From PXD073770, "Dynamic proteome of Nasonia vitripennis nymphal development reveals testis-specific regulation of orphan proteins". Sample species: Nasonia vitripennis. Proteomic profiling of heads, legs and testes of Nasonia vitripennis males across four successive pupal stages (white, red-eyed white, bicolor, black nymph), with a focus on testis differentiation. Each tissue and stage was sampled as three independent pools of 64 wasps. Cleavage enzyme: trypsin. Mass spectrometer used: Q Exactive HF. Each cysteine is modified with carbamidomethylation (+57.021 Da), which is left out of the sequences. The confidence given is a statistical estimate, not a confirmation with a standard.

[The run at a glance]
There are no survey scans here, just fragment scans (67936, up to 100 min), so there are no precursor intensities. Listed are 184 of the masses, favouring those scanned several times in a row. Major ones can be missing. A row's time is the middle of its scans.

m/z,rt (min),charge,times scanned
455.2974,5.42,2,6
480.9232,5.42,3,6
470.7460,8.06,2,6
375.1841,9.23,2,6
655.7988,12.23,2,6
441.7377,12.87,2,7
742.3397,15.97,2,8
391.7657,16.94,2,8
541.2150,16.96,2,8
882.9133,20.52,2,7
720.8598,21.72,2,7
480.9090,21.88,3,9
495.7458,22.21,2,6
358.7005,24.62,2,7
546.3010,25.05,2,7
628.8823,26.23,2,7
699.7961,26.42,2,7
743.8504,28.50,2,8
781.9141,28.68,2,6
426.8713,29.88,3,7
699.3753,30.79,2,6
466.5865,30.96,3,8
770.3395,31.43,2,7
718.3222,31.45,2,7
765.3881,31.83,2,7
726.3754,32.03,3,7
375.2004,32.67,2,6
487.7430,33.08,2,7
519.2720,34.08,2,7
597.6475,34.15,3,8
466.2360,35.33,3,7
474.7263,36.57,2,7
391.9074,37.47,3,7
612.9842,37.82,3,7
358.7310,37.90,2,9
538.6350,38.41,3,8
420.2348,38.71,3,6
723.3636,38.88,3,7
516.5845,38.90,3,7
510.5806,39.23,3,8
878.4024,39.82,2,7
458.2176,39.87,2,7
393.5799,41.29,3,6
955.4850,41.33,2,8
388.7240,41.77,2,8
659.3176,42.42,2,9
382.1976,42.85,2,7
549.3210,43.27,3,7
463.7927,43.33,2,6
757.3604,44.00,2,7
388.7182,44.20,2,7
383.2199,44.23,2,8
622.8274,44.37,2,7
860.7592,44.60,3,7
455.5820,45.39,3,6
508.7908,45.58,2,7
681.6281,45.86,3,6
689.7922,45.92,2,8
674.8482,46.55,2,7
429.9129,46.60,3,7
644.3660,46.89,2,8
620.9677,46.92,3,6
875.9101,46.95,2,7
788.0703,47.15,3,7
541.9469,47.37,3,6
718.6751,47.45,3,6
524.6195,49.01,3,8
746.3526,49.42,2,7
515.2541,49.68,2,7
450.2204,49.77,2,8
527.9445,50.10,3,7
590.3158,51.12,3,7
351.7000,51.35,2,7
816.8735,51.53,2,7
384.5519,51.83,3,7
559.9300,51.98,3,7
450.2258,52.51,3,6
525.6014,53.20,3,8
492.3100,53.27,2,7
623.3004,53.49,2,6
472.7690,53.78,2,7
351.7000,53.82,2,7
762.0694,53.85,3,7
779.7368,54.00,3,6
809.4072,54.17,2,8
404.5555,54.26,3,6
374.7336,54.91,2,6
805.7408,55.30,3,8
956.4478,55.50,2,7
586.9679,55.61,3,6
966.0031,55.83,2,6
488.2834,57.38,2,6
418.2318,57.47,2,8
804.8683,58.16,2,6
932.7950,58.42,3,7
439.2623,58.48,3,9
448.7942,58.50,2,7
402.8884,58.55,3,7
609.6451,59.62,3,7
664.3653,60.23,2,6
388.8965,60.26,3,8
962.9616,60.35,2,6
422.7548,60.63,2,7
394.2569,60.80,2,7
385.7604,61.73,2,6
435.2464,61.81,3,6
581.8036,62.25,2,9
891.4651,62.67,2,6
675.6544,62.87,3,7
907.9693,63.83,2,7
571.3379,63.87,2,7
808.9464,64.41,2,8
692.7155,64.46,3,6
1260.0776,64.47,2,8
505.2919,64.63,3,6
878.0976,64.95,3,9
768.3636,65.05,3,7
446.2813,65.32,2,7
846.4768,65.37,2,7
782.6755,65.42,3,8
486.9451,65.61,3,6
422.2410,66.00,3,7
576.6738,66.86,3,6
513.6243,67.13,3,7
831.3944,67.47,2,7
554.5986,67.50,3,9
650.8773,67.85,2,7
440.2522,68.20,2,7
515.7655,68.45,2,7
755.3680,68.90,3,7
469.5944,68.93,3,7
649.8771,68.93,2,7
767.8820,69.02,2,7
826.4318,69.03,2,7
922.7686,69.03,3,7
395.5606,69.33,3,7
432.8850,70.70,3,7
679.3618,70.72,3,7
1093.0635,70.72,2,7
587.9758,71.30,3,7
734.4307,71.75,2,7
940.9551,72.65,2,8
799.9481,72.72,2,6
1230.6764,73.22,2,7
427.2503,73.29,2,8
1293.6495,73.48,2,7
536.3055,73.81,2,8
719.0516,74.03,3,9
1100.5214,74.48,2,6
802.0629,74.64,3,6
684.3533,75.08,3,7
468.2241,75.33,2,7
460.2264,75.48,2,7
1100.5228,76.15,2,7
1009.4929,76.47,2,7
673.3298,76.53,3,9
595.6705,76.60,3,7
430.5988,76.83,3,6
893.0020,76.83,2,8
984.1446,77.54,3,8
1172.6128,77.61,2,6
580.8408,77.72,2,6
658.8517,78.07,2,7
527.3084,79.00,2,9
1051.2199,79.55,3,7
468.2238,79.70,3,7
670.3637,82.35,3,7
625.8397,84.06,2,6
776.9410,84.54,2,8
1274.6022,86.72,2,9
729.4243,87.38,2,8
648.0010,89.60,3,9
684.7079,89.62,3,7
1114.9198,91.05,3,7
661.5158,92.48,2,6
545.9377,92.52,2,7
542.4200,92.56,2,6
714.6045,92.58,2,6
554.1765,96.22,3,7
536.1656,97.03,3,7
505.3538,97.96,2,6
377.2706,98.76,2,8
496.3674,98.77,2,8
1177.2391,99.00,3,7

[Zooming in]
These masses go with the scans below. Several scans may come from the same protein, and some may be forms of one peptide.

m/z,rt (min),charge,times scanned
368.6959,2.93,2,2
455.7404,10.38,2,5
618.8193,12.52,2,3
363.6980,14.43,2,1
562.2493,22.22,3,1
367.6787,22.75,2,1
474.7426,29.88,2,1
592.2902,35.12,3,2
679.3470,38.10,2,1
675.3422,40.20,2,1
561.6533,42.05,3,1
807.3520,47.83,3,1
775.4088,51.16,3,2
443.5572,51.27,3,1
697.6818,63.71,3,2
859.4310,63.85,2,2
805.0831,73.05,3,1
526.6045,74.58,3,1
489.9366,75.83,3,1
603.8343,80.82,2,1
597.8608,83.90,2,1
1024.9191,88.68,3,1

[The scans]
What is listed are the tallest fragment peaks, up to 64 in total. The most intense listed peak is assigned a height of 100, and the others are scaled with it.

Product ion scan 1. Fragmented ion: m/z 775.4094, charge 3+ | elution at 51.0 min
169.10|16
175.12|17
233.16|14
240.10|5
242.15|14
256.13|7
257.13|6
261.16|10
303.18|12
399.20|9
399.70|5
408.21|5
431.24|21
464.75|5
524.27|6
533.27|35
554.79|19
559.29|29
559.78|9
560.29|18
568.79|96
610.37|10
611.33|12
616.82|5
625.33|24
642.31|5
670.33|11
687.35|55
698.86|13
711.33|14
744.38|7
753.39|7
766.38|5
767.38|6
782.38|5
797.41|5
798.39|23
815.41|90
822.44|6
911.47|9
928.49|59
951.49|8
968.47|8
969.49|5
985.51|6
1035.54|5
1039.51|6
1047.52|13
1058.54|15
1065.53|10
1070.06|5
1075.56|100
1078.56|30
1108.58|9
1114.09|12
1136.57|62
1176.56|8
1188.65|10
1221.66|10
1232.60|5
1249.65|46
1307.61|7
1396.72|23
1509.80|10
Peaks accounted for:
  1075.56 y8
  568.79 b11^2+
  815.41 y6
  1136.57 b11
  928.49 y7
  687.35 y5
  1249.65 b12
  533.27 b10^2+
  1078.56 y18^2+
  559.29 y4
  625.33 b12^2+
  798.39 y6-NH3
  1396.72 b13
  431.24 y3
  175.12 y1
  169.10 b2
  1058.54 y8-NH3
  242.15 internal IQ
  233.16 internal IF-CO
  698.86 b13^2+
  1047.52 b10-H2O
  303.18 y2
  1114.09 y19^2+
  670.33 y5-NH3
  1221.66 a12
  1065.53 b10
  610.37 b6
  1509.80 b14
  1188.65 y9
  261.16 internal IF
  1108.58 a11
  911.47 y7-NH3
  559.78 b11-H2O^2+
  951.49 b9
  256.13 b3
  985.51 y16^2+
  822.44 b8
  524.27 b10-H2O^2+
  257.13 internal QQ
  408.21 y6^2+
  616.82 b12-NH3^2+
  399.70 y6-NH3^2+
  464.75 y7^2+
Candidate sequences:
  PASVVRPDENAIFIQQQQQR (99%)
Source protein: Uncharacterized protein (A0A7M6UDT2)

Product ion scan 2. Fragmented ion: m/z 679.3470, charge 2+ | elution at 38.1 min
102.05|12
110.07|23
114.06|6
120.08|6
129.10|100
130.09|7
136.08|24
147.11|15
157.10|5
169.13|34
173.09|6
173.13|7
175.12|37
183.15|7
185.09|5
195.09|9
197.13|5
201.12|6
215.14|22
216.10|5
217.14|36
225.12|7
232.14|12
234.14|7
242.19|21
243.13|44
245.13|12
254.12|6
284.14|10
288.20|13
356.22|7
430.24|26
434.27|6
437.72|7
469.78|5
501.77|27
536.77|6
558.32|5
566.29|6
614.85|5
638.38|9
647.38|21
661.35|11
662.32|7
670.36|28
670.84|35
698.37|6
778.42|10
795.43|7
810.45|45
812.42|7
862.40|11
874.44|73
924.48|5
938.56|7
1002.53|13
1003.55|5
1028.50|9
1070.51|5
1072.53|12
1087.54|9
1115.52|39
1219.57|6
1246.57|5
Peaks accounted for:
  175.12 y1
  136.08 imm Y
  288.20 y2
  102.05 imm E
  1087.54 y9
  795.43 y7
  254.12 b2-NH3
  924.48 y8
Candidate sequences:
  NRYEAYVSSIR (99%)
Source protein: Uncharacterized protein (A0A7M6UDT2)

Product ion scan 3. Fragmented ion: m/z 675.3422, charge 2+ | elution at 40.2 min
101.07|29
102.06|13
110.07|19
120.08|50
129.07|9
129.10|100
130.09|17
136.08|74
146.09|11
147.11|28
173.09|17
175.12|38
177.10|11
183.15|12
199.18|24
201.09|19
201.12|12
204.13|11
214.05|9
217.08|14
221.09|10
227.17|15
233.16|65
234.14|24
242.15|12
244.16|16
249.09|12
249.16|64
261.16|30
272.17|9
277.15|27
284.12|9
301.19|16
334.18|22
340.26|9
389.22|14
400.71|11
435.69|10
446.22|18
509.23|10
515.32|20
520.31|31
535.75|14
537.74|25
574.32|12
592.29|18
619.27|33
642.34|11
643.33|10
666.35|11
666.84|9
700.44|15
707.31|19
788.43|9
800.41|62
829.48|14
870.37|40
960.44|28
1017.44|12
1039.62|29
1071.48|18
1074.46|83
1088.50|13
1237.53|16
Peaks accounted for: nothing assigned
Candidate sequences: not identified

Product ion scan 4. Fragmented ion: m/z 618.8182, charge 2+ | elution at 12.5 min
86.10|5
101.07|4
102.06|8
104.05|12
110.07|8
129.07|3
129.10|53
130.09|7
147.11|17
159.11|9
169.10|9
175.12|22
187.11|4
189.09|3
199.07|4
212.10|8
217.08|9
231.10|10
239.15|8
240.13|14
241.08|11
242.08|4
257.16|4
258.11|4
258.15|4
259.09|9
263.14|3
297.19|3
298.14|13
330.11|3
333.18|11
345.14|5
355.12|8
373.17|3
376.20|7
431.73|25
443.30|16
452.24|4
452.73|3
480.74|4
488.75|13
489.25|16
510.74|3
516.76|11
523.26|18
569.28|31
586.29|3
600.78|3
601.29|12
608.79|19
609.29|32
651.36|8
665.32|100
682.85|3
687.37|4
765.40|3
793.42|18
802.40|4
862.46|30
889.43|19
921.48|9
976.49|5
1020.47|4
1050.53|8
Peaks accounted for:
  665.32 y5
  569.28 y9^2+
  175.12 y1
  793.42 y6
  298.14 b3-H2O
  516.76 y8-H2O^2+
  921.48 y7
  159.11 a2
  169.10 b2-H2O
  1050.53 y8
  102.06 imm E
  345.14 internal SEQ
  101.07 imm Q
  187.11 b2
  452.24 y7-H2O^2+
  452.73 y7-NH3^2+
Candidate sequences:
  VSEQKPYTER (90%)
Source protein: Uncharacterized protein (A0A7M7QX95)
Likely also present: EENPNKFNSR (2+, m/z 617.79): b2 259.09, y3 376.20, y4 523.26, y5 651.36, y6 765.40, y7 862.46

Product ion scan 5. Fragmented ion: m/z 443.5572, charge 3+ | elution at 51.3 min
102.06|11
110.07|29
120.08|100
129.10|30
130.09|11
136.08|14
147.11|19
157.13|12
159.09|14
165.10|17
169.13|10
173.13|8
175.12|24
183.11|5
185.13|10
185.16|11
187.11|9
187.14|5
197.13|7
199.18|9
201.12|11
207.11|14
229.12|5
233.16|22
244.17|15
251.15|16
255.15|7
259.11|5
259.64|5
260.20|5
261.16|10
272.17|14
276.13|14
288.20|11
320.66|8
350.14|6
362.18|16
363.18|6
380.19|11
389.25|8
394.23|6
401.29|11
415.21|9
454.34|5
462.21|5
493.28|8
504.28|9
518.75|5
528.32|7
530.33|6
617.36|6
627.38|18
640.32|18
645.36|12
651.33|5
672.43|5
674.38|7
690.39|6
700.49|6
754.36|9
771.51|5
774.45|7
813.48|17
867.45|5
Peaks accounted for:
  120.08 imm F
  129.10 y1-H2O
  110.07 imm H
  147.11 y1
  640.32 y5
  159.09 imm W
  276.13 b2
  130.09 y1-NH3
  754.36 y6
  415.21 y3
  320.66 y5^2+
  259.11 b2-NH3
  462.21 b3
  518.75 y8-NH3^2+
  867.45 y7
Candidate sequences:
  FQWLNPQHMK (99%)
Source protein: ABC transporter G family member 20 (A0A7M7GE60)

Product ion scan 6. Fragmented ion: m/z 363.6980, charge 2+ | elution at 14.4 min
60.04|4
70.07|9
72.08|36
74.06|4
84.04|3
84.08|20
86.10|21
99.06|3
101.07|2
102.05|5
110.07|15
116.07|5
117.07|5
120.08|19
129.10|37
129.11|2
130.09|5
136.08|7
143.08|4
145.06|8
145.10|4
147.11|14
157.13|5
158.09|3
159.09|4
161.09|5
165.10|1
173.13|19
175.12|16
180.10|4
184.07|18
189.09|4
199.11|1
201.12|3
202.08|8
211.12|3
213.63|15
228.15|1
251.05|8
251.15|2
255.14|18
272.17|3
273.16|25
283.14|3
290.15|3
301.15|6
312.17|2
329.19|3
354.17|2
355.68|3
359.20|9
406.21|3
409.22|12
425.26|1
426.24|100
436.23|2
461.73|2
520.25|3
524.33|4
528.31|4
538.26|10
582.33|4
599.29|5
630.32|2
Peaks accounted for:
  426.24 y4
  72.08 imm V
  273.16 a4
  184.07 b3-H2O
  255.14 y2-NH3
  175.12 y1
  213.63 y4^2+
  409.22 y4-NH3
  70.07 imm P
  202.08 b3
  145.06 b2
  301.15 b4
  117.07 a2
  60.04 imm S
  582.33 y6
  283.14 b4-H2O
  158.09 y1-NH3
  329.19 y3
  272.17 y2
  129.11 imm R
  312.17 y3-NH3
Candidate sequences:
  GSGVPGPR (99%)
Source protein: ABC transporter G family member 20 (A0A7M7GE60)

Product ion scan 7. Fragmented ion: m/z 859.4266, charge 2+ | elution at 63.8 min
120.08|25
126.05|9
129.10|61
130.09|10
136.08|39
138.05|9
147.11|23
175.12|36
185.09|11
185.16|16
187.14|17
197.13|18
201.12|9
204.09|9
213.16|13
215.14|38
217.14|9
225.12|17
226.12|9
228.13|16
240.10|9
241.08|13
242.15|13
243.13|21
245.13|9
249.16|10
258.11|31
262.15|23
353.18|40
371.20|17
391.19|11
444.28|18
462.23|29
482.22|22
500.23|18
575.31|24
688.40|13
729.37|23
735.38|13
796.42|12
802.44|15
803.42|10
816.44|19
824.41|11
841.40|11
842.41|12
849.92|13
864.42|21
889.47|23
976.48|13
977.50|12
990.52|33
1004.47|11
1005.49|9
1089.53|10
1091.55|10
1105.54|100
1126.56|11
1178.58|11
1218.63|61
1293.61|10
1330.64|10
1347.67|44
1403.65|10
Peaks accounted for:
  1105.54 y10
  1218.63 y11
  1347.67 y12
  353.18 b3-H2O
  215.14 a2
  175.12 y1
  990.52 y9
  258.11 internal QE
  462.23 y4
  575.31 y5
  889.47 y8
  729.37 y13-H2O^2+
  262.15 y2
  482.22 b4-H2O
  243.13 b2
  500.23 b4
  371.20 b3
  225.12 b2-H2O
  228.13 internal NI
  802.44 y7
  688.40 y6
  242.15 internal IQ
  391.19 y3
  1330.64 y12-NH3
  240.10 internal QE-H2O
Candidate sequences:
  EIQELDTSNIIAESR (90%)
Source protein: Histone chaperone domain-containing protein (100679697, A0A7M7IXE8)
Likely also present: FDYDSNLETCSIVR (2+, m/z 859.89): y6 735.38, y7 864.42, y8 977.50, y9 1091.55, y10 1178.58, y11 1293.61

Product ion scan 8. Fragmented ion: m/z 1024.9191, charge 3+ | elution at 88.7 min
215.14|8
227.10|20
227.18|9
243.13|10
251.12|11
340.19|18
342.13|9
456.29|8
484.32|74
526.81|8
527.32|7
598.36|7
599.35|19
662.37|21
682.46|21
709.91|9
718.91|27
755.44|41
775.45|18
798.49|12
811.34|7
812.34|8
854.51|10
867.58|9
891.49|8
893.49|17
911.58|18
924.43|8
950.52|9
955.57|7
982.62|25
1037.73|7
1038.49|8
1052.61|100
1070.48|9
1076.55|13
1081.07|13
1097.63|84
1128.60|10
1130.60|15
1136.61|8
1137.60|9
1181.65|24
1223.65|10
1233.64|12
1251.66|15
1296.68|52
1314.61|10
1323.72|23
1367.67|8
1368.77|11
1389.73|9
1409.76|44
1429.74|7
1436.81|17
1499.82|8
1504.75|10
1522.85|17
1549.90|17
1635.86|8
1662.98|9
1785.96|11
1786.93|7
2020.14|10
Peaks accounted for:
  1052.61 y10
  1097.63 b11
  484.32 y4
  1296.68 y12
  1409.76 y13
  755.44 y7
  718.91 b14^2+
  982.62 b10
  1181.65 y11
  1323.72 b13
  662.37 b13^2+
  227.10 internal PE
  599.35 y5
  911.58 b9
  340.19 internal PEL
  775.45 b15^2+
  1549.90 b15
  1522.85 y14
  1436.81 b14
  798.49 b8
  2020.14 b19
  854.51 y8
  243.13 internal EL
  342.13 internal DPE
  227.18 internal LL
  1662.98 b16
  709.91 b14-H2O^2+
  526.81 y10^2+
  215.14 internal EL-CO
  456.29 b4
  598.36 b6
  955.57 y9
  527.32 b5
Candidate sequences:
  RVSLAASLLADPELLILDEPTVGVDPVLR at M+1 (99%)
Source protein: ABC transporter G family member 20 (A0A7M7GE60)

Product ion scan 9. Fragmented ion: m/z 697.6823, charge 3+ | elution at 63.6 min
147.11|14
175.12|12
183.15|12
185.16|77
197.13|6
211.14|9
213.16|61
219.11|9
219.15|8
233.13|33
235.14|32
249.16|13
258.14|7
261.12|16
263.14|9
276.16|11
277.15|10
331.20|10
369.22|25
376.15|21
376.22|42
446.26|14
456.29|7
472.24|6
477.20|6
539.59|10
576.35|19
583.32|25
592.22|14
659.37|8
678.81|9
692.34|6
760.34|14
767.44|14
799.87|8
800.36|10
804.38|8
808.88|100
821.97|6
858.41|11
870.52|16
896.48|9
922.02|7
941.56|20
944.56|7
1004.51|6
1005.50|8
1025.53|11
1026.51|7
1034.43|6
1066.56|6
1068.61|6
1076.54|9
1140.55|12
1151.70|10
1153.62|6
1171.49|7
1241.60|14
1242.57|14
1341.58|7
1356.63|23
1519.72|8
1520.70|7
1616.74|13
Peaks accounted for:
  808.88 y14^2+
  185.16 a2
  213.16 b2
  376.22 b3
  233.13 internal PY-CO
  235.14 internal YV-CO
  583.32 y5
  1356.63 y12
  376.15 internal PYD
  261.12 internal PY
  1241.60 y11
  767.44 y7
  446.26 y4
  147.11 y1
  592.22 internal PYDTD
  760.34 y13^2+
  1616.74 y14
  249.16 internal IY-CO
  1140.55 y10
  1025.53 y9
  276.16 y2
  858.41 y15^2+
  277.15 internal IY
  800.36 y14-NH3^2+
  896.48 y8
  678.81 y12^2+
  263.14 internal YV
  799.87 y14-H2O^2+
  258.14 y2-H2O
  477.20 internal PYDT
  197.13 internal VP
Candidate sequences:
  VIYVPYDTDEEAIHAVEK (99%)
Source protein: ABC transporter G family member 20 (A0A7M7GE60)

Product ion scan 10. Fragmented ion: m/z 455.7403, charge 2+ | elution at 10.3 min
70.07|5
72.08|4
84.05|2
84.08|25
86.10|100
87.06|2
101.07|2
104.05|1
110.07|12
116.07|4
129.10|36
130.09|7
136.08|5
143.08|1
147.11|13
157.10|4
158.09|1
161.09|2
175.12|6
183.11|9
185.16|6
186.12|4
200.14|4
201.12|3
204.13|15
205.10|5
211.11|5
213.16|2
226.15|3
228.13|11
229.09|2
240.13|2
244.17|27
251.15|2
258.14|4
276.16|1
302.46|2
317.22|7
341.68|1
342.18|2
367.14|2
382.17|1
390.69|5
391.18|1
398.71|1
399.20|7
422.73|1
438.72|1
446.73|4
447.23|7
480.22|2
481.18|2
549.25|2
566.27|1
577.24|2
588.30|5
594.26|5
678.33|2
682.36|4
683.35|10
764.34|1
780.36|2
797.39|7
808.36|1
Peaks accounted for:
  86.10 imm L/I
  129.10 y1-H2O
  84.08 imm K-NH3
  147.11 y1
  228.13 b2
  683.35 y5
  447.23 precursor-NH3^2+
  130.09 y1-NH3
  399.20 y6^2+
  797.39 y6
  211.11 b2-NH3
  390.69 y6-NH3^2+
  200.14 a2
  446.73 precursor-H2O^2+
  258.14 y2-H2O
  780.36 y6-NH3
  87.06 imm N
  342.18 y5^2+
  84.05 imm E-H2O
  104.05 imm M
  276.16 y2
Candidate sequences:
  INFIM(+15.99)EK (40%)
Source protein: Envelope fusion protein (A0A7M7QME9), if the peptide is right

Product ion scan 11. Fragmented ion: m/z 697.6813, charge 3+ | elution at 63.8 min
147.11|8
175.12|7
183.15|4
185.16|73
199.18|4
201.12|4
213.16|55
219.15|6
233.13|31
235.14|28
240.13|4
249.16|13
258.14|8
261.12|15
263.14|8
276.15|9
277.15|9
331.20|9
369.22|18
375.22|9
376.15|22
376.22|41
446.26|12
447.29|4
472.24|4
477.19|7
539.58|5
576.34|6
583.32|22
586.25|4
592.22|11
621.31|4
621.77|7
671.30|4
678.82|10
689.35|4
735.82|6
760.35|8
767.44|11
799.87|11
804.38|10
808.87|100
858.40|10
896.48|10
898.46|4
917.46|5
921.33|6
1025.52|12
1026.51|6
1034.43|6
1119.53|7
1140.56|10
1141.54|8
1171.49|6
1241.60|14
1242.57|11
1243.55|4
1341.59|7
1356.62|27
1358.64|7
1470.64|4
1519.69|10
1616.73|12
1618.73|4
The same precursor as scan 9 and at about the same time. The peaks in common include scan 9's y10, y11, y12, y12^2+, y13^2+, y14, y14^2+ and y15^2+.
Peaks accounted for:
  808.87 y14^2+
  185.16 a2
  213.16 b2
  376.22 b3
  233.13 internal PY-CO
  235.14 internal YV-CO
  1356.62 y12
  583.32 y5
  376.15 internal PYD
  261.12 internal PY
  1241.60 y11
  249.16 internal IY-CO
  1616.73 y14
  1025.52 y9
  446.26 y4
  592.22 internal PYDTD
  799.87 y14-H2O^2+
  767.44 y7
  1140.56 y10
  896.48 y8
  678.82 y12^2+
  858.40 y15^2+
  1519.69 y13
  277.15 internal IY
  375.22 y3
  276.15 y2
  760.35 y13^2+
  147.11 y1
  258.14 y2-H2O
  263.14 internal YV
  477.19 internal PYDT
Candidate sequences:
  VIYVPYDTDEEAIHAVEK (99%)
Source protein: ABC transporter G family member 20 (A0A7M7GE60)

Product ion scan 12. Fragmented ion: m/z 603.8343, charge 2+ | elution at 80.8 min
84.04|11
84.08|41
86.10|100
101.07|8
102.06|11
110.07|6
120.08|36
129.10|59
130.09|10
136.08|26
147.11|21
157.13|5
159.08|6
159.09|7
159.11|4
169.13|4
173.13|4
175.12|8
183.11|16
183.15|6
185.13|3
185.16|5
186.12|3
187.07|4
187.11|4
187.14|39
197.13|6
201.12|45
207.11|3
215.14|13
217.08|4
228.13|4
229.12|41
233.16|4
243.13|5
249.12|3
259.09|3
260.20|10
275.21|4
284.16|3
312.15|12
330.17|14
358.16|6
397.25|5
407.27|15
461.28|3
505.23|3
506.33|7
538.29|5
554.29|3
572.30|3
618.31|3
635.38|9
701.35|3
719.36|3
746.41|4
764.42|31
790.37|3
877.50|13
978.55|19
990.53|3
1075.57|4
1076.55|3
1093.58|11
Peaks accounted for:
  86.10 imm L/I
  129.10 y1-H2O
  201.12 a2
  84.08 imm K-NH3
  229.12 b2
  187.14 internal TL-CO
  120.08 imm F
  764.42 y6
  147.11 y1
  978.55 y8
  407.27 y3
  330.17 b3
  215.14 internal TL
  877.50 y7
  312.15 b3-H2O
  1093.58 y9
  84.04 imm E-H2O
  102.06 imm E
  260.20 y2
  130.09 y1-NH3
  635.38 y5
  506.33 y4
  358.16 internal EEV
  197.13 internal TL-H2O
  538.29 y9-H2O^2+
  243.13 internal LE
  217.08 internal DT
  746.41 y6-H2O
  1075.57 y9-H2O
  505.23 internal EEVF
  259.09 internal EE
  554.29 b5-H2O
  1076.55 y9-NH3
Candidate sequences:
  LDTLEEVFLK (99%)
Source protein: ABC transporter G family member 20 (A0A7M7GE60)

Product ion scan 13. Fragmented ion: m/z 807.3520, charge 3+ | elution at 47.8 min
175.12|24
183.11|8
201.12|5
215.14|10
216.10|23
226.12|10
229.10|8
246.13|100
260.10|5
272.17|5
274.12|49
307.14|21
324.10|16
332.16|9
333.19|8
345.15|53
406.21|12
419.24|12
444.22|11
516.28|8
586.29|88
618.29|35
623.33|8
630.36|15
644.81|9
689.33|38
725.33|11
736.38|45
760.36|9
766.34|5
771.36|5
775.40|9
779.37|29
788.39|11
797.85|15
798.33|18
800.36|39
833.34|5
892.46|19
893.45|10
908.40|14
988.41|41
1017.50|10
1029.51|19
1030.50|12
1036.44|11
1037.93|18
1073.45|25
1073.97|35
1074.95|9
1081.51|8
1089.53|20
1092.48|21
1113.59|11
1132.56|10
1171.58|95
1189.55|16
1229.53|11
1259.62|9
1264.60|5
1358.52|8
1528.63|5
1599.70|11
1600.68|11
Peaks accounted for:
  246.13 a2
  274.12 b2
  988.41 y17^2+
  800.36 y14^2+
  689.33 y6
  618.29 y5
  1073.45 y19^2+
  307.14 y2
  1092.48 y10
  1037.93 y18^2+
  908.40 y16^2+
  406.21 y3
  788.39 y7
  1229.53 y11
  1599.70 y14
  771.36 y7-NH3
Candidate sequences:
  CIAVCSEPCLHGSCVAPDVCK at M+1 (99%)
Source protein: Uncharacterized protein (A0A7M7QX95)

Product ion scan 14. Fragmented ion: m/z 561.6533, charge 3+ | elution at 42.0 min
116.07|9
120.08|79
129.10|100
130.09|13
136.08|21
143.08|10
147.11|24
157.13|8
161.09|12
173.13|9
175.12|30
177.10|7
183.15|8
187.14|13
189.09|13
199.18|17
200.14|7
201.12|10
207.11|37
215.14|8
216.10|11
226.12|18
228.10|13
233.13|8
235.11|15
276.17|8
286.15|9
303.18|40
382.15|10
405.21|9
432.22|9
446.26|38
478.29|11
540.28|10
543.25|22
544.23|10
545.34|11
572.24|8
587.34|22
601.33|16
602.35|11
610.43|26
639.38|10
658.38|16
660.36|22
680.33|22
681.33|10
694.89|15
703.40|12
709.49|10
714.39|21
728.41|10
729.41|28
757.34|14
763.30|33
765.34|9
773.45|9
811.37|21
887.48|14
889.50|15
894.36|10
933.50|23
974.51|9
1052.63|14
Peaks accounted for:
  129.10 y1-H2O
  120.08 imm F
  147.11 y1
  714.39 y6
  694.89 y12-H2O^2+
  1052.63 y9
  130.09 y1-NH3
  478.29 y8^2+
  639.38 y11^2+
  405.21 b3
  276.17 b2
Candidate sequences:
  FKEPQPLKPWQGVK at M+1 (85%)
Source protein: Carboxylic ester hydrolase (100120396, A0A7M7Q1B4)

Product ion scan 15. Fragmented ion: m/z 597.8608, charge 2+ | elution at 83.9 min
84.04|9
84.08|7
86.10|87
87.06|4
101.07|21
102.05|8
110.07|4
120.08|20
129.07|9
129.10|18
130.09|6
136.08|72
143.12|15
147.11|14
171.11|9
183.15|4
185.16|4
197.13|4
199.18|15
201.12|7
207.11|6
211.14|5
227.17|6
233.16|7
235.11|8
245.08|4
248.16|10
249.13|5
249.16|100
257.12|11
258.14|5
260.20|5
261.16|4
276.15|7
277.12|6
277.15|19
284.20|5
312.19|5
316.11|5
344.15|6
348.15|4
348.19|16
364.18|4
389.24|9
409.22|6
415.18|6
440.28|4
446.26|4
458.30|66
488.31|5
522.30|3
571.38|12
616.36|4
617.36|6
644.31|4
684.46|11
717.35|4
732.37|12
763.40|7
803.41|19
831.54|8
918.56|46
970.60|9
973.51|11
Peaks accounted for:
  249.16 a2
  86.10 imm L/I
  136.08 imm Y
  458.30 y4
  918.56 y8
  120.08 imm F
  277.15 b2
  129.10 y1-H2O
  348.19 internal ISF
  199.18 internal LL-CO
  147.11 y1
  571.38 y5
  684.46 y6
  248.16 y2
  235.11 internal SF
  831.54 y7
  201.12 internal IS
  233.16 internal FL-CO
  84.08 imm K-NH3
  130.09 y1-NH3
  227.17 internal LL
  207.11 internal SF-CO
  312.19 internal PLT
  211.14 internal LP
  261.16 internal FL
  364.18 b3
  183.15 internal LP-CO
  440.28 y4-H2O
Candidate sequences:
  YISFLLPLTK (99%)
Source protein: ABC transporter G family member 20 (A0A7M7GE60)
Likely also present: GAQIFEAVGLADEVIEK (3+, m/z 596.98): b2 129.07, b3 257.12, y2 276.15, y3 389.24, y4 488.31, b7 717.35, y6 732.37, y7 803.41, y9 973.51

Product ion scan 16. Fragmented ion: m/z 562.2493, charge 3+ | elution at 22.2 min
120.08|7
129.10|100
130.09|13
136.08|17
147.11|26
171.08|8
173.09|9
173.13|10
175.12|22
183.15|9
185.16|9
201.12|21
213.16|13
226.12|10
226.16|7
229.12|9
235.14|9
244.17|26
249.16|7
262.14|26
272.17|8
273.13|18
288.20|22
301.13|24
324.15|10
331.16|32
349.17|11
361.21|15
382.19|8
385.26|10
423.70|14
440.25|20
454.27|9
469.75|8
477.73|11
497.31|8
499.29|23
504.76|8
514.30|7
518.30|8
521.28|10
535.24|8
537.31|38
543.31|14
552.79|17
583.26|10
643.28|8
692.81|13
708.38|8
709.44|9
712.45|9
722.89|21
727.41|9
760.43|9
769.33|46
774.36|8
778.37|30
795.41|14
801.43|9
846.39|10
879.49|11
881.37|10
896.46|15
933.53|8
Peaks accounted for:
  769.33 y6
  301.13 b2
  175.12 y1
  273.13 a2
  136.08 imm Y
  692.81 y12^2+
  477.73 y8^2+
  583.26 y4
  643.28 y11^2+
  535.24 y9^2+
  382.19 b3-H2O
Candidate sequences:
  HYVTDDGKGEMNYR (99%)
Source protein: Uncharacterized protein (A0A7M6UDT2)
Likely also present: LDTSGNPPAPR (2+, m/z 562.79): b2 229.12, y2 272.17, y5 537.31, y7 708.38, y8 795.41, y9 896.46

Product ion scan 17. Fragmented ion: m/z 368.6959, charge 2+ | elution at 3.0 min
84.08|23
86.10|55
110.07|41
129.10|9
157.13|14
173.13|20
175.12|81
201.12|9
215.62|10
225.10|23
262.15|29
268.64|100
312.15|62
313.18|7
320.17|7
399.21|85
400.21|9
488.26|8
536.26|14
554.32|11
Peaks accounted for: nothing assigned
Candidate sequences: none found

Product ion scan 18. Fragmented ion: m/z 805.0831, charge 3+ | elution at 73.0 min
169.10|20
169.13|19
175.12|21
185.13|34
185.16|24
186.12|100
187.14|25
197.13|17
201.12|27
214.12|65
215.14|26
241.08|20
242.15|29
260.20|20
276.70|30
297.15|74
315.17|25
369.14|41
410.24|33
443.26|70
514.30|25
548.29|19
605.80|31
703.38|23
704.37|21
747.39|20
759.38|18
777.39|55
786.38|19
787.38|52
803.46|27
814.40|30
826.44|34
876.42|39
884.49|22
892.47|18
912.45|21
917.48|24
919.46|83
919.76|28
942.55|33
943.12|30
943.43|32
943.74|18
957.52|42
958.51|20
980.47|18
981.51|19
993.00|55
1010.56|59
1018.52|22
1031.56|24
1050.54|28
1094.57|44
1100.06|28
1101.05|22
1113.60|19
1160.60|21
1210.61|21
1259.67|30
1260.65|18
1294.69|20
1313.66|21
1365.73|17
Peaks accounted for:
  186.12 a2
  919.46 b9
  297.15 b3-H2O
  443.26 y4
  214.12 b2
  993.00 y20^2+
  1094.57 y10
  957.52 y9
  826.44 y17^2+
  410.24 b4-H2O
  1100.06 y22^2+
  201.12 y2-NH3
  315.17 b3
  514.30 y5
  747.39 y15^2+
  1294.69 y12
  1365.73 y13
Candidate sequences:
  NVTLFGESAGAASIHGLCIAPQAK at M+1 (90%)
Source protein: Carboxylic ester hydrolase (100120396, A0A7M7Q1B4)

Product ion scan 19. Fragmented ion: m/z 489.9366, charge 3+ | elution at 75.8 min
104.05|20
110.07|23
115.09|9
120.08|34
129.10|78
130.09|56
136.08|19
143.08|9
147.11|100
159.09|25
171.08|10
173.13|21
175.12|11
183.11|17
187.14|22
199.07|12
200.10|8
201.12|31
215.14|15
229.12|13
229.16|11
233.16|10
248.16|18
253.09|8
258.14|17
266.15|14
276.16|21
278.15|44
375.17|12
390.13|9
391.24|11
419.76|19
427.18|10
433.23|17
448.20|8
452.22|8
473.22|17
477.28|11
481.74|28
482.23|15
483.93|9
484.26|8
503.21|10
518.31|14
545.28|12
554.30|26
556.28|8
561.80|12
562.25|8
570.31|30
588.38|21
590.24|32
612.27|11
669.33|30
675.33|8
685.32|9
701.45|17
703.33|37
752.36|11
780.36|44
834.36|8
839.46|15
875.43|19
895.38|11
Peaks accounted for:
  147.11 y1
  129.10 y1-H2O
  130.09 y1-NH3
  570.31 y9^2+
  481.74 b8-NH3^2+
  159.09 imm W
  110.07 imm H
  419.76 y7^2+
  248.16 y2
  701.45 y6
  545.28 b9-H2O^2+
  561.80 y9-NH3^2+
  375.17 b6-H2O^2+
  199.07 b2-NH3
  612.27 b5-H2O
  483.93 precursor-H2O^3+
  484.26 precursor-NH3^3+
Candidate sequences:
  QSIWDHLVQITK (99%)
Source protein: ABC transporter G family member 20 (A0A7M7GE60)

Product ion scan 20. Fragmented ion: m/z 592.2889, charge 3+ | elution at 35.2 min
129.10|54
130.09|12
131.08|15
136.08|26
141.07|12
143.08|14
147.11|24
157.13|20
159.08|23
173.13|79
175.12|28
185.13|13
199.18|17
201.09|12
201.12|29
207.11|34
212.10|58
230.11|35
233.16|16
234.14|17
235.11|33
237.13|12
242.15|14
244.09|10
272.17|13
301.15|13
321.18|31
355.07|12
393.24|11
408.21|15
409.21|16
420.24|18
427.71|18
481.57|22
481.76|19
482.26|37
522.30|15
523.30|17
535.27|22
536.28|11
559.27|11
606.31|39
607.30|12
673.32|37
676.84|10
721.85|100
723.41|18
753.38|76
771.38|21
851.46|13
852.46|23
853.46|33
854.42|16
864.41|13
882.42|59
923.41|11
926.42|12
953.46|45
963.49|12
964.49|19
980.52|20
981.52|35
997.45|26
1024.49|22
Peaks accounted for:
  129.10 y1-H2O
  147.11 y1
  159.08 b2
  771.38 y14-H2O^2+
  523.30 y10^2+
  131.08 a2
  141.07 b2-H2O
  130.09 y1-NH3
Candidate sequences:
  TGGHMMDVRTADGSIVK (25%)

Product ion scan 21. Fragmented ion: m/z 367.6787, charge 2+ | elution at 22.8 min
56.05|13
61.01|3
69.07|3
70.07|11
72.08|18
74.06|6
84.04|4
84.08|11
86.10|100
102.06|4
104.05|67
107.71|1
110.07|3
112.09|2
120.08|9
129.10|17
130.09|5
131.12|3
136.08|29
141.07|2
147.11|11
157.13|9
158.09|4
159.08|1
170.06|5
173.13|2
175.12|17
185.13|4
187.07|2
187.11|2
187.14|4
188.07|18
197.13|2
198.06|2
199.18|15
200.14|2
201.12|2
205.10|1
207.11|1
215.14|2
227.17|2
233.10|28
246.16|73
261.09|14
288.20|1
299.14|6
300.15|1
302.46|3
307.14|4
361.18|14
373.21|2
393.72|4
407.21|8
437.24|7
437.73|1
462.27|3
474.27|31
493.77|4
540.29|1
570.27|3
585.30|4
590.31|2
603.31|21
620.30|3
Peaks accounted for: nothing assigned
Candidate sequences: no reliable match

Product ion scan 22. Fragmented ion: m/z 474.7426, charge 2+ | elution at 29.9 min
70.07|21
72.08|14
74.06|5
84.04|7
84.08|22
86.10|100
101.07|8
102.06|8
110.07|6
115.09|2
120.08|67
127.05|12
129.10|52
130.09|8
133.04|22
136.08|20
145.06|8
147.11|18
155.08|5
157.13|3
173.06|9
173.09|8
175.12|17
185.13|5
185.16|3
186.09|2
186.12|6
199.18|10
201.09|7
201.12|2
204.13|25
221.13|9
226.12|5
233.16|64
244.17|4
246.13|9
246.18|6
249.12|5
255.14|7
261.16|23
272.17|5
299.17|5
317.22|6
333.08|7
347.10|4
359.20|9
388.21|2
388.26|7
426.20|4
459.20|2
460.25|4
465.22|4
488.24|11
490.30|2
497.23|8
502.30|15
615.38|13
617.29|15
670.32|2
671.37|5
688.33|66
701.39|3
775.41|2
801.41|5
Peaks accounted for:
  86.10 imm L/I
  120.08 imm F
  688.33 y6
  233.16 a2
  261.16 b2
  70.07 imm P
  175.12 y1
  617.29 y5
  488.24 y4
  359.20 y3
  173.09 internal AE-CO
  102.06 imm E
  201.09 internal AE
  84.04 imm E-H2O
  255.14 y2-NH3
  801.41 y7
  185.13 internal LA
  272.17 y2
  157.13 internal LA-CO
  670.32 y6-H2O
Candidate sequences:
  FLAEESPR (99%)
Source protein: ABC transporter G family member 20 (A0A7M7GE60)

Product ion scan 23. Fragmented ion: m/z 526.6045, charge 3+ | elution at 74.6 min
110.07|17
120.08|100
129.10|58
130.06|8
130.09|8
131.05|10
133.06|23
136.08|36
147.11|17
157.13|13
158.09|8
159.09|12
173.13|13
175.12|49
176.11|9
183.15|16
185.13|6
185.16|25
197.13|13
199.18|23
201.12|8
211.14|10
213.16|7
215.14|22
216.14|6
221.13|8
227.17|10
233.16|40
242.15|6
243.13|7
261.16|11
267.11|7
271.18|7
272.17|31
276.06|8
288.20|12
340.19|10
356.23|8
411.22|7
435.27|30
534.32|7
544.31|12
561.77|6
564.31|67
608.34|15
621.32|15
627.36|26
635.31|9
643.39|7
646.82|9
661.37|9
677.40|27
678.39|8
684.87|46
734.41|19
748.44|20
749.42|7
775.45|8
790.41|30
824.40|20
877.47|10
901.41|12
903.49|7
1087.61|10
Peaks accounted for:
  120.08 imm F
  564.31 y4
  175.12 y1
  435.27 y3
  677.40 y5
  748.44 y6
  288.20 y2
  901.41 b8
  544.31 y9^2+
  877.47 y7
  1087.61 y9
  340.19 internal PLE
  158.09 y1-NH3
  276.06 b2
  271.18 y2-NH3
  411.22 internal PLEA
Candidate sequences:
  DCSKPLEAIEFLR (99%)
Source protein: Carboxylic ester hydrolase (100120396, A0A7M7Q1B4)

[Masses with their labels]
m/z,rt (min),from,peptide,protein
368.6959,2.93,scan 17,unknown,-
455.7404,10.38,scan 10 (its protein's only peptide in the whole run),INFIM(+15.99)EK (only a guess),"Envelope fusion protein (A0A7M7QME9), if the peptide is right (rests on one peptide)"
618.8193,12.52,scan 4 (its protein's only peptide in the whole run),VSEQKPYTER,Uncharacterized protein (A0A7M7QX95) (rests on one peptide)
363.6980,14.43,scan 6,GSGVPGPR,ABC transporter G family member 20 (A0A7M7GE60)
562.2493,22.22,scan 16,HYVTDDGKGEMNYR,Uncharacterized protein (A0A7M6UDT2)
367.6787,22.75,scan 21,unknown,-
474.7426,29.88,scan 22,FLAEESPR,ABC transporter G family member 20 (A0A7M7GE60)
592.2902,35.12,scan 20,TGGHMMDVRTADGSIVK (only a guess),-
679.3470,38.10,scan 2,NRYEAYVSSIR,Uncharacterized protein (A0A7M6UDT2)
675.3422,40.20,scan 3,unknown,-
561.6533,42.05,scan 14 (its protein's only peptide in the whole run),FKEPQPLKPWQGVK at M+1,Carboxylic ester hydrolase (A0A7M7Q1B4) (rests on one peptide)
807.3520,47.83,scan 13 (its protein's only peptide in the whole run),CIAVCSEPCLHGSCVAPDVCK at M+1,Uncharacterized protein (A0A7M7QX95) (rests on one peptide)
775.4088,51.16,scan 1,PASVVRPDENAIFIQQQQQR,Uncharacterized protein (A0A7M6UDT2)
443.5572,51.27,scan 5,FQWLNPQHMK,ABC transporter G family member 20 (A0A7M7GE60)
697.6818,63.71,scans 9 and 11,VIYVPYDTDEEAIHAVEK,ABC transporter G family member 20 (A0A7M7GE60)
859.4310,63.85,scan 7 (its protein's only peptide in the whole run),EIQELDTSNIIAESR,Histone chaperone domain-containing protein (A0A7M7IXE8) (rests on one peptide)
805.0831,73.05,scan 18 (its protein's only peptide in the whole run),NVTLFGESAGAASIHGLCIAPQAK at M+1,Carboxylic ester hydrolase (A0A7M7Q1B4) (rests on one peptide)
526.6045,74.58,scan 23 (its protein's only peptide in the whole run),DCSKPLEAIEFLR,Carboxylic ester hydrolase (A0A7M7Q1B4) (rests on one peptide)
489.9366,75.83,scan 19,QSIWDHLVQITK,ABC transporter G family member 20 (A0A7M7GE60)
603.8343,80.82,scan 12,LDTLEEVFLK,ABC transporter G family member 20 (A0A7M7GE60)
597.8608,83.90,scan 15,YISFLLPLTK,ABC transporter G family member 20 (A0A7M7GE60)
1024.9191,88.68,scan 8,RVSLAASLLADPELLILDEPTVGVDPVLR at M+1,ABC transporter G family member 20 (A0A7M7GE60)

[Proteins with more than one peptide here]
- Scans 1, 2 and 16: 3 peptides of Uncharacterized protein (A0A7M6UDT2). These scans cover residues 94-107, 255-274 and 339-349 of its 770 residues.
- Scans 4 and 13: 2 peptides of Uncharacterized protein (A0A7M7QX95). These scans cover residues 47-56 and 106-126 of its 1041 residues.
- Scans 5, 6, 8, 9, 11, 12, 15, 19 and 22: 8 peptides of ABC transporter G family member 20 (A0A7M7GE60). These scans cover residues 126-133, 197-237, 267-274, 282-291, 361-370, 452-469 and 708-717 of its 764 residues.
- Scans 14, 18 and 23: 3 peptides of Carboxylic ester hydrolase (100120396, A0A7M7Q1B4). These scans cover residues 77-90, 211-234 and 271-283 of its 551 residues.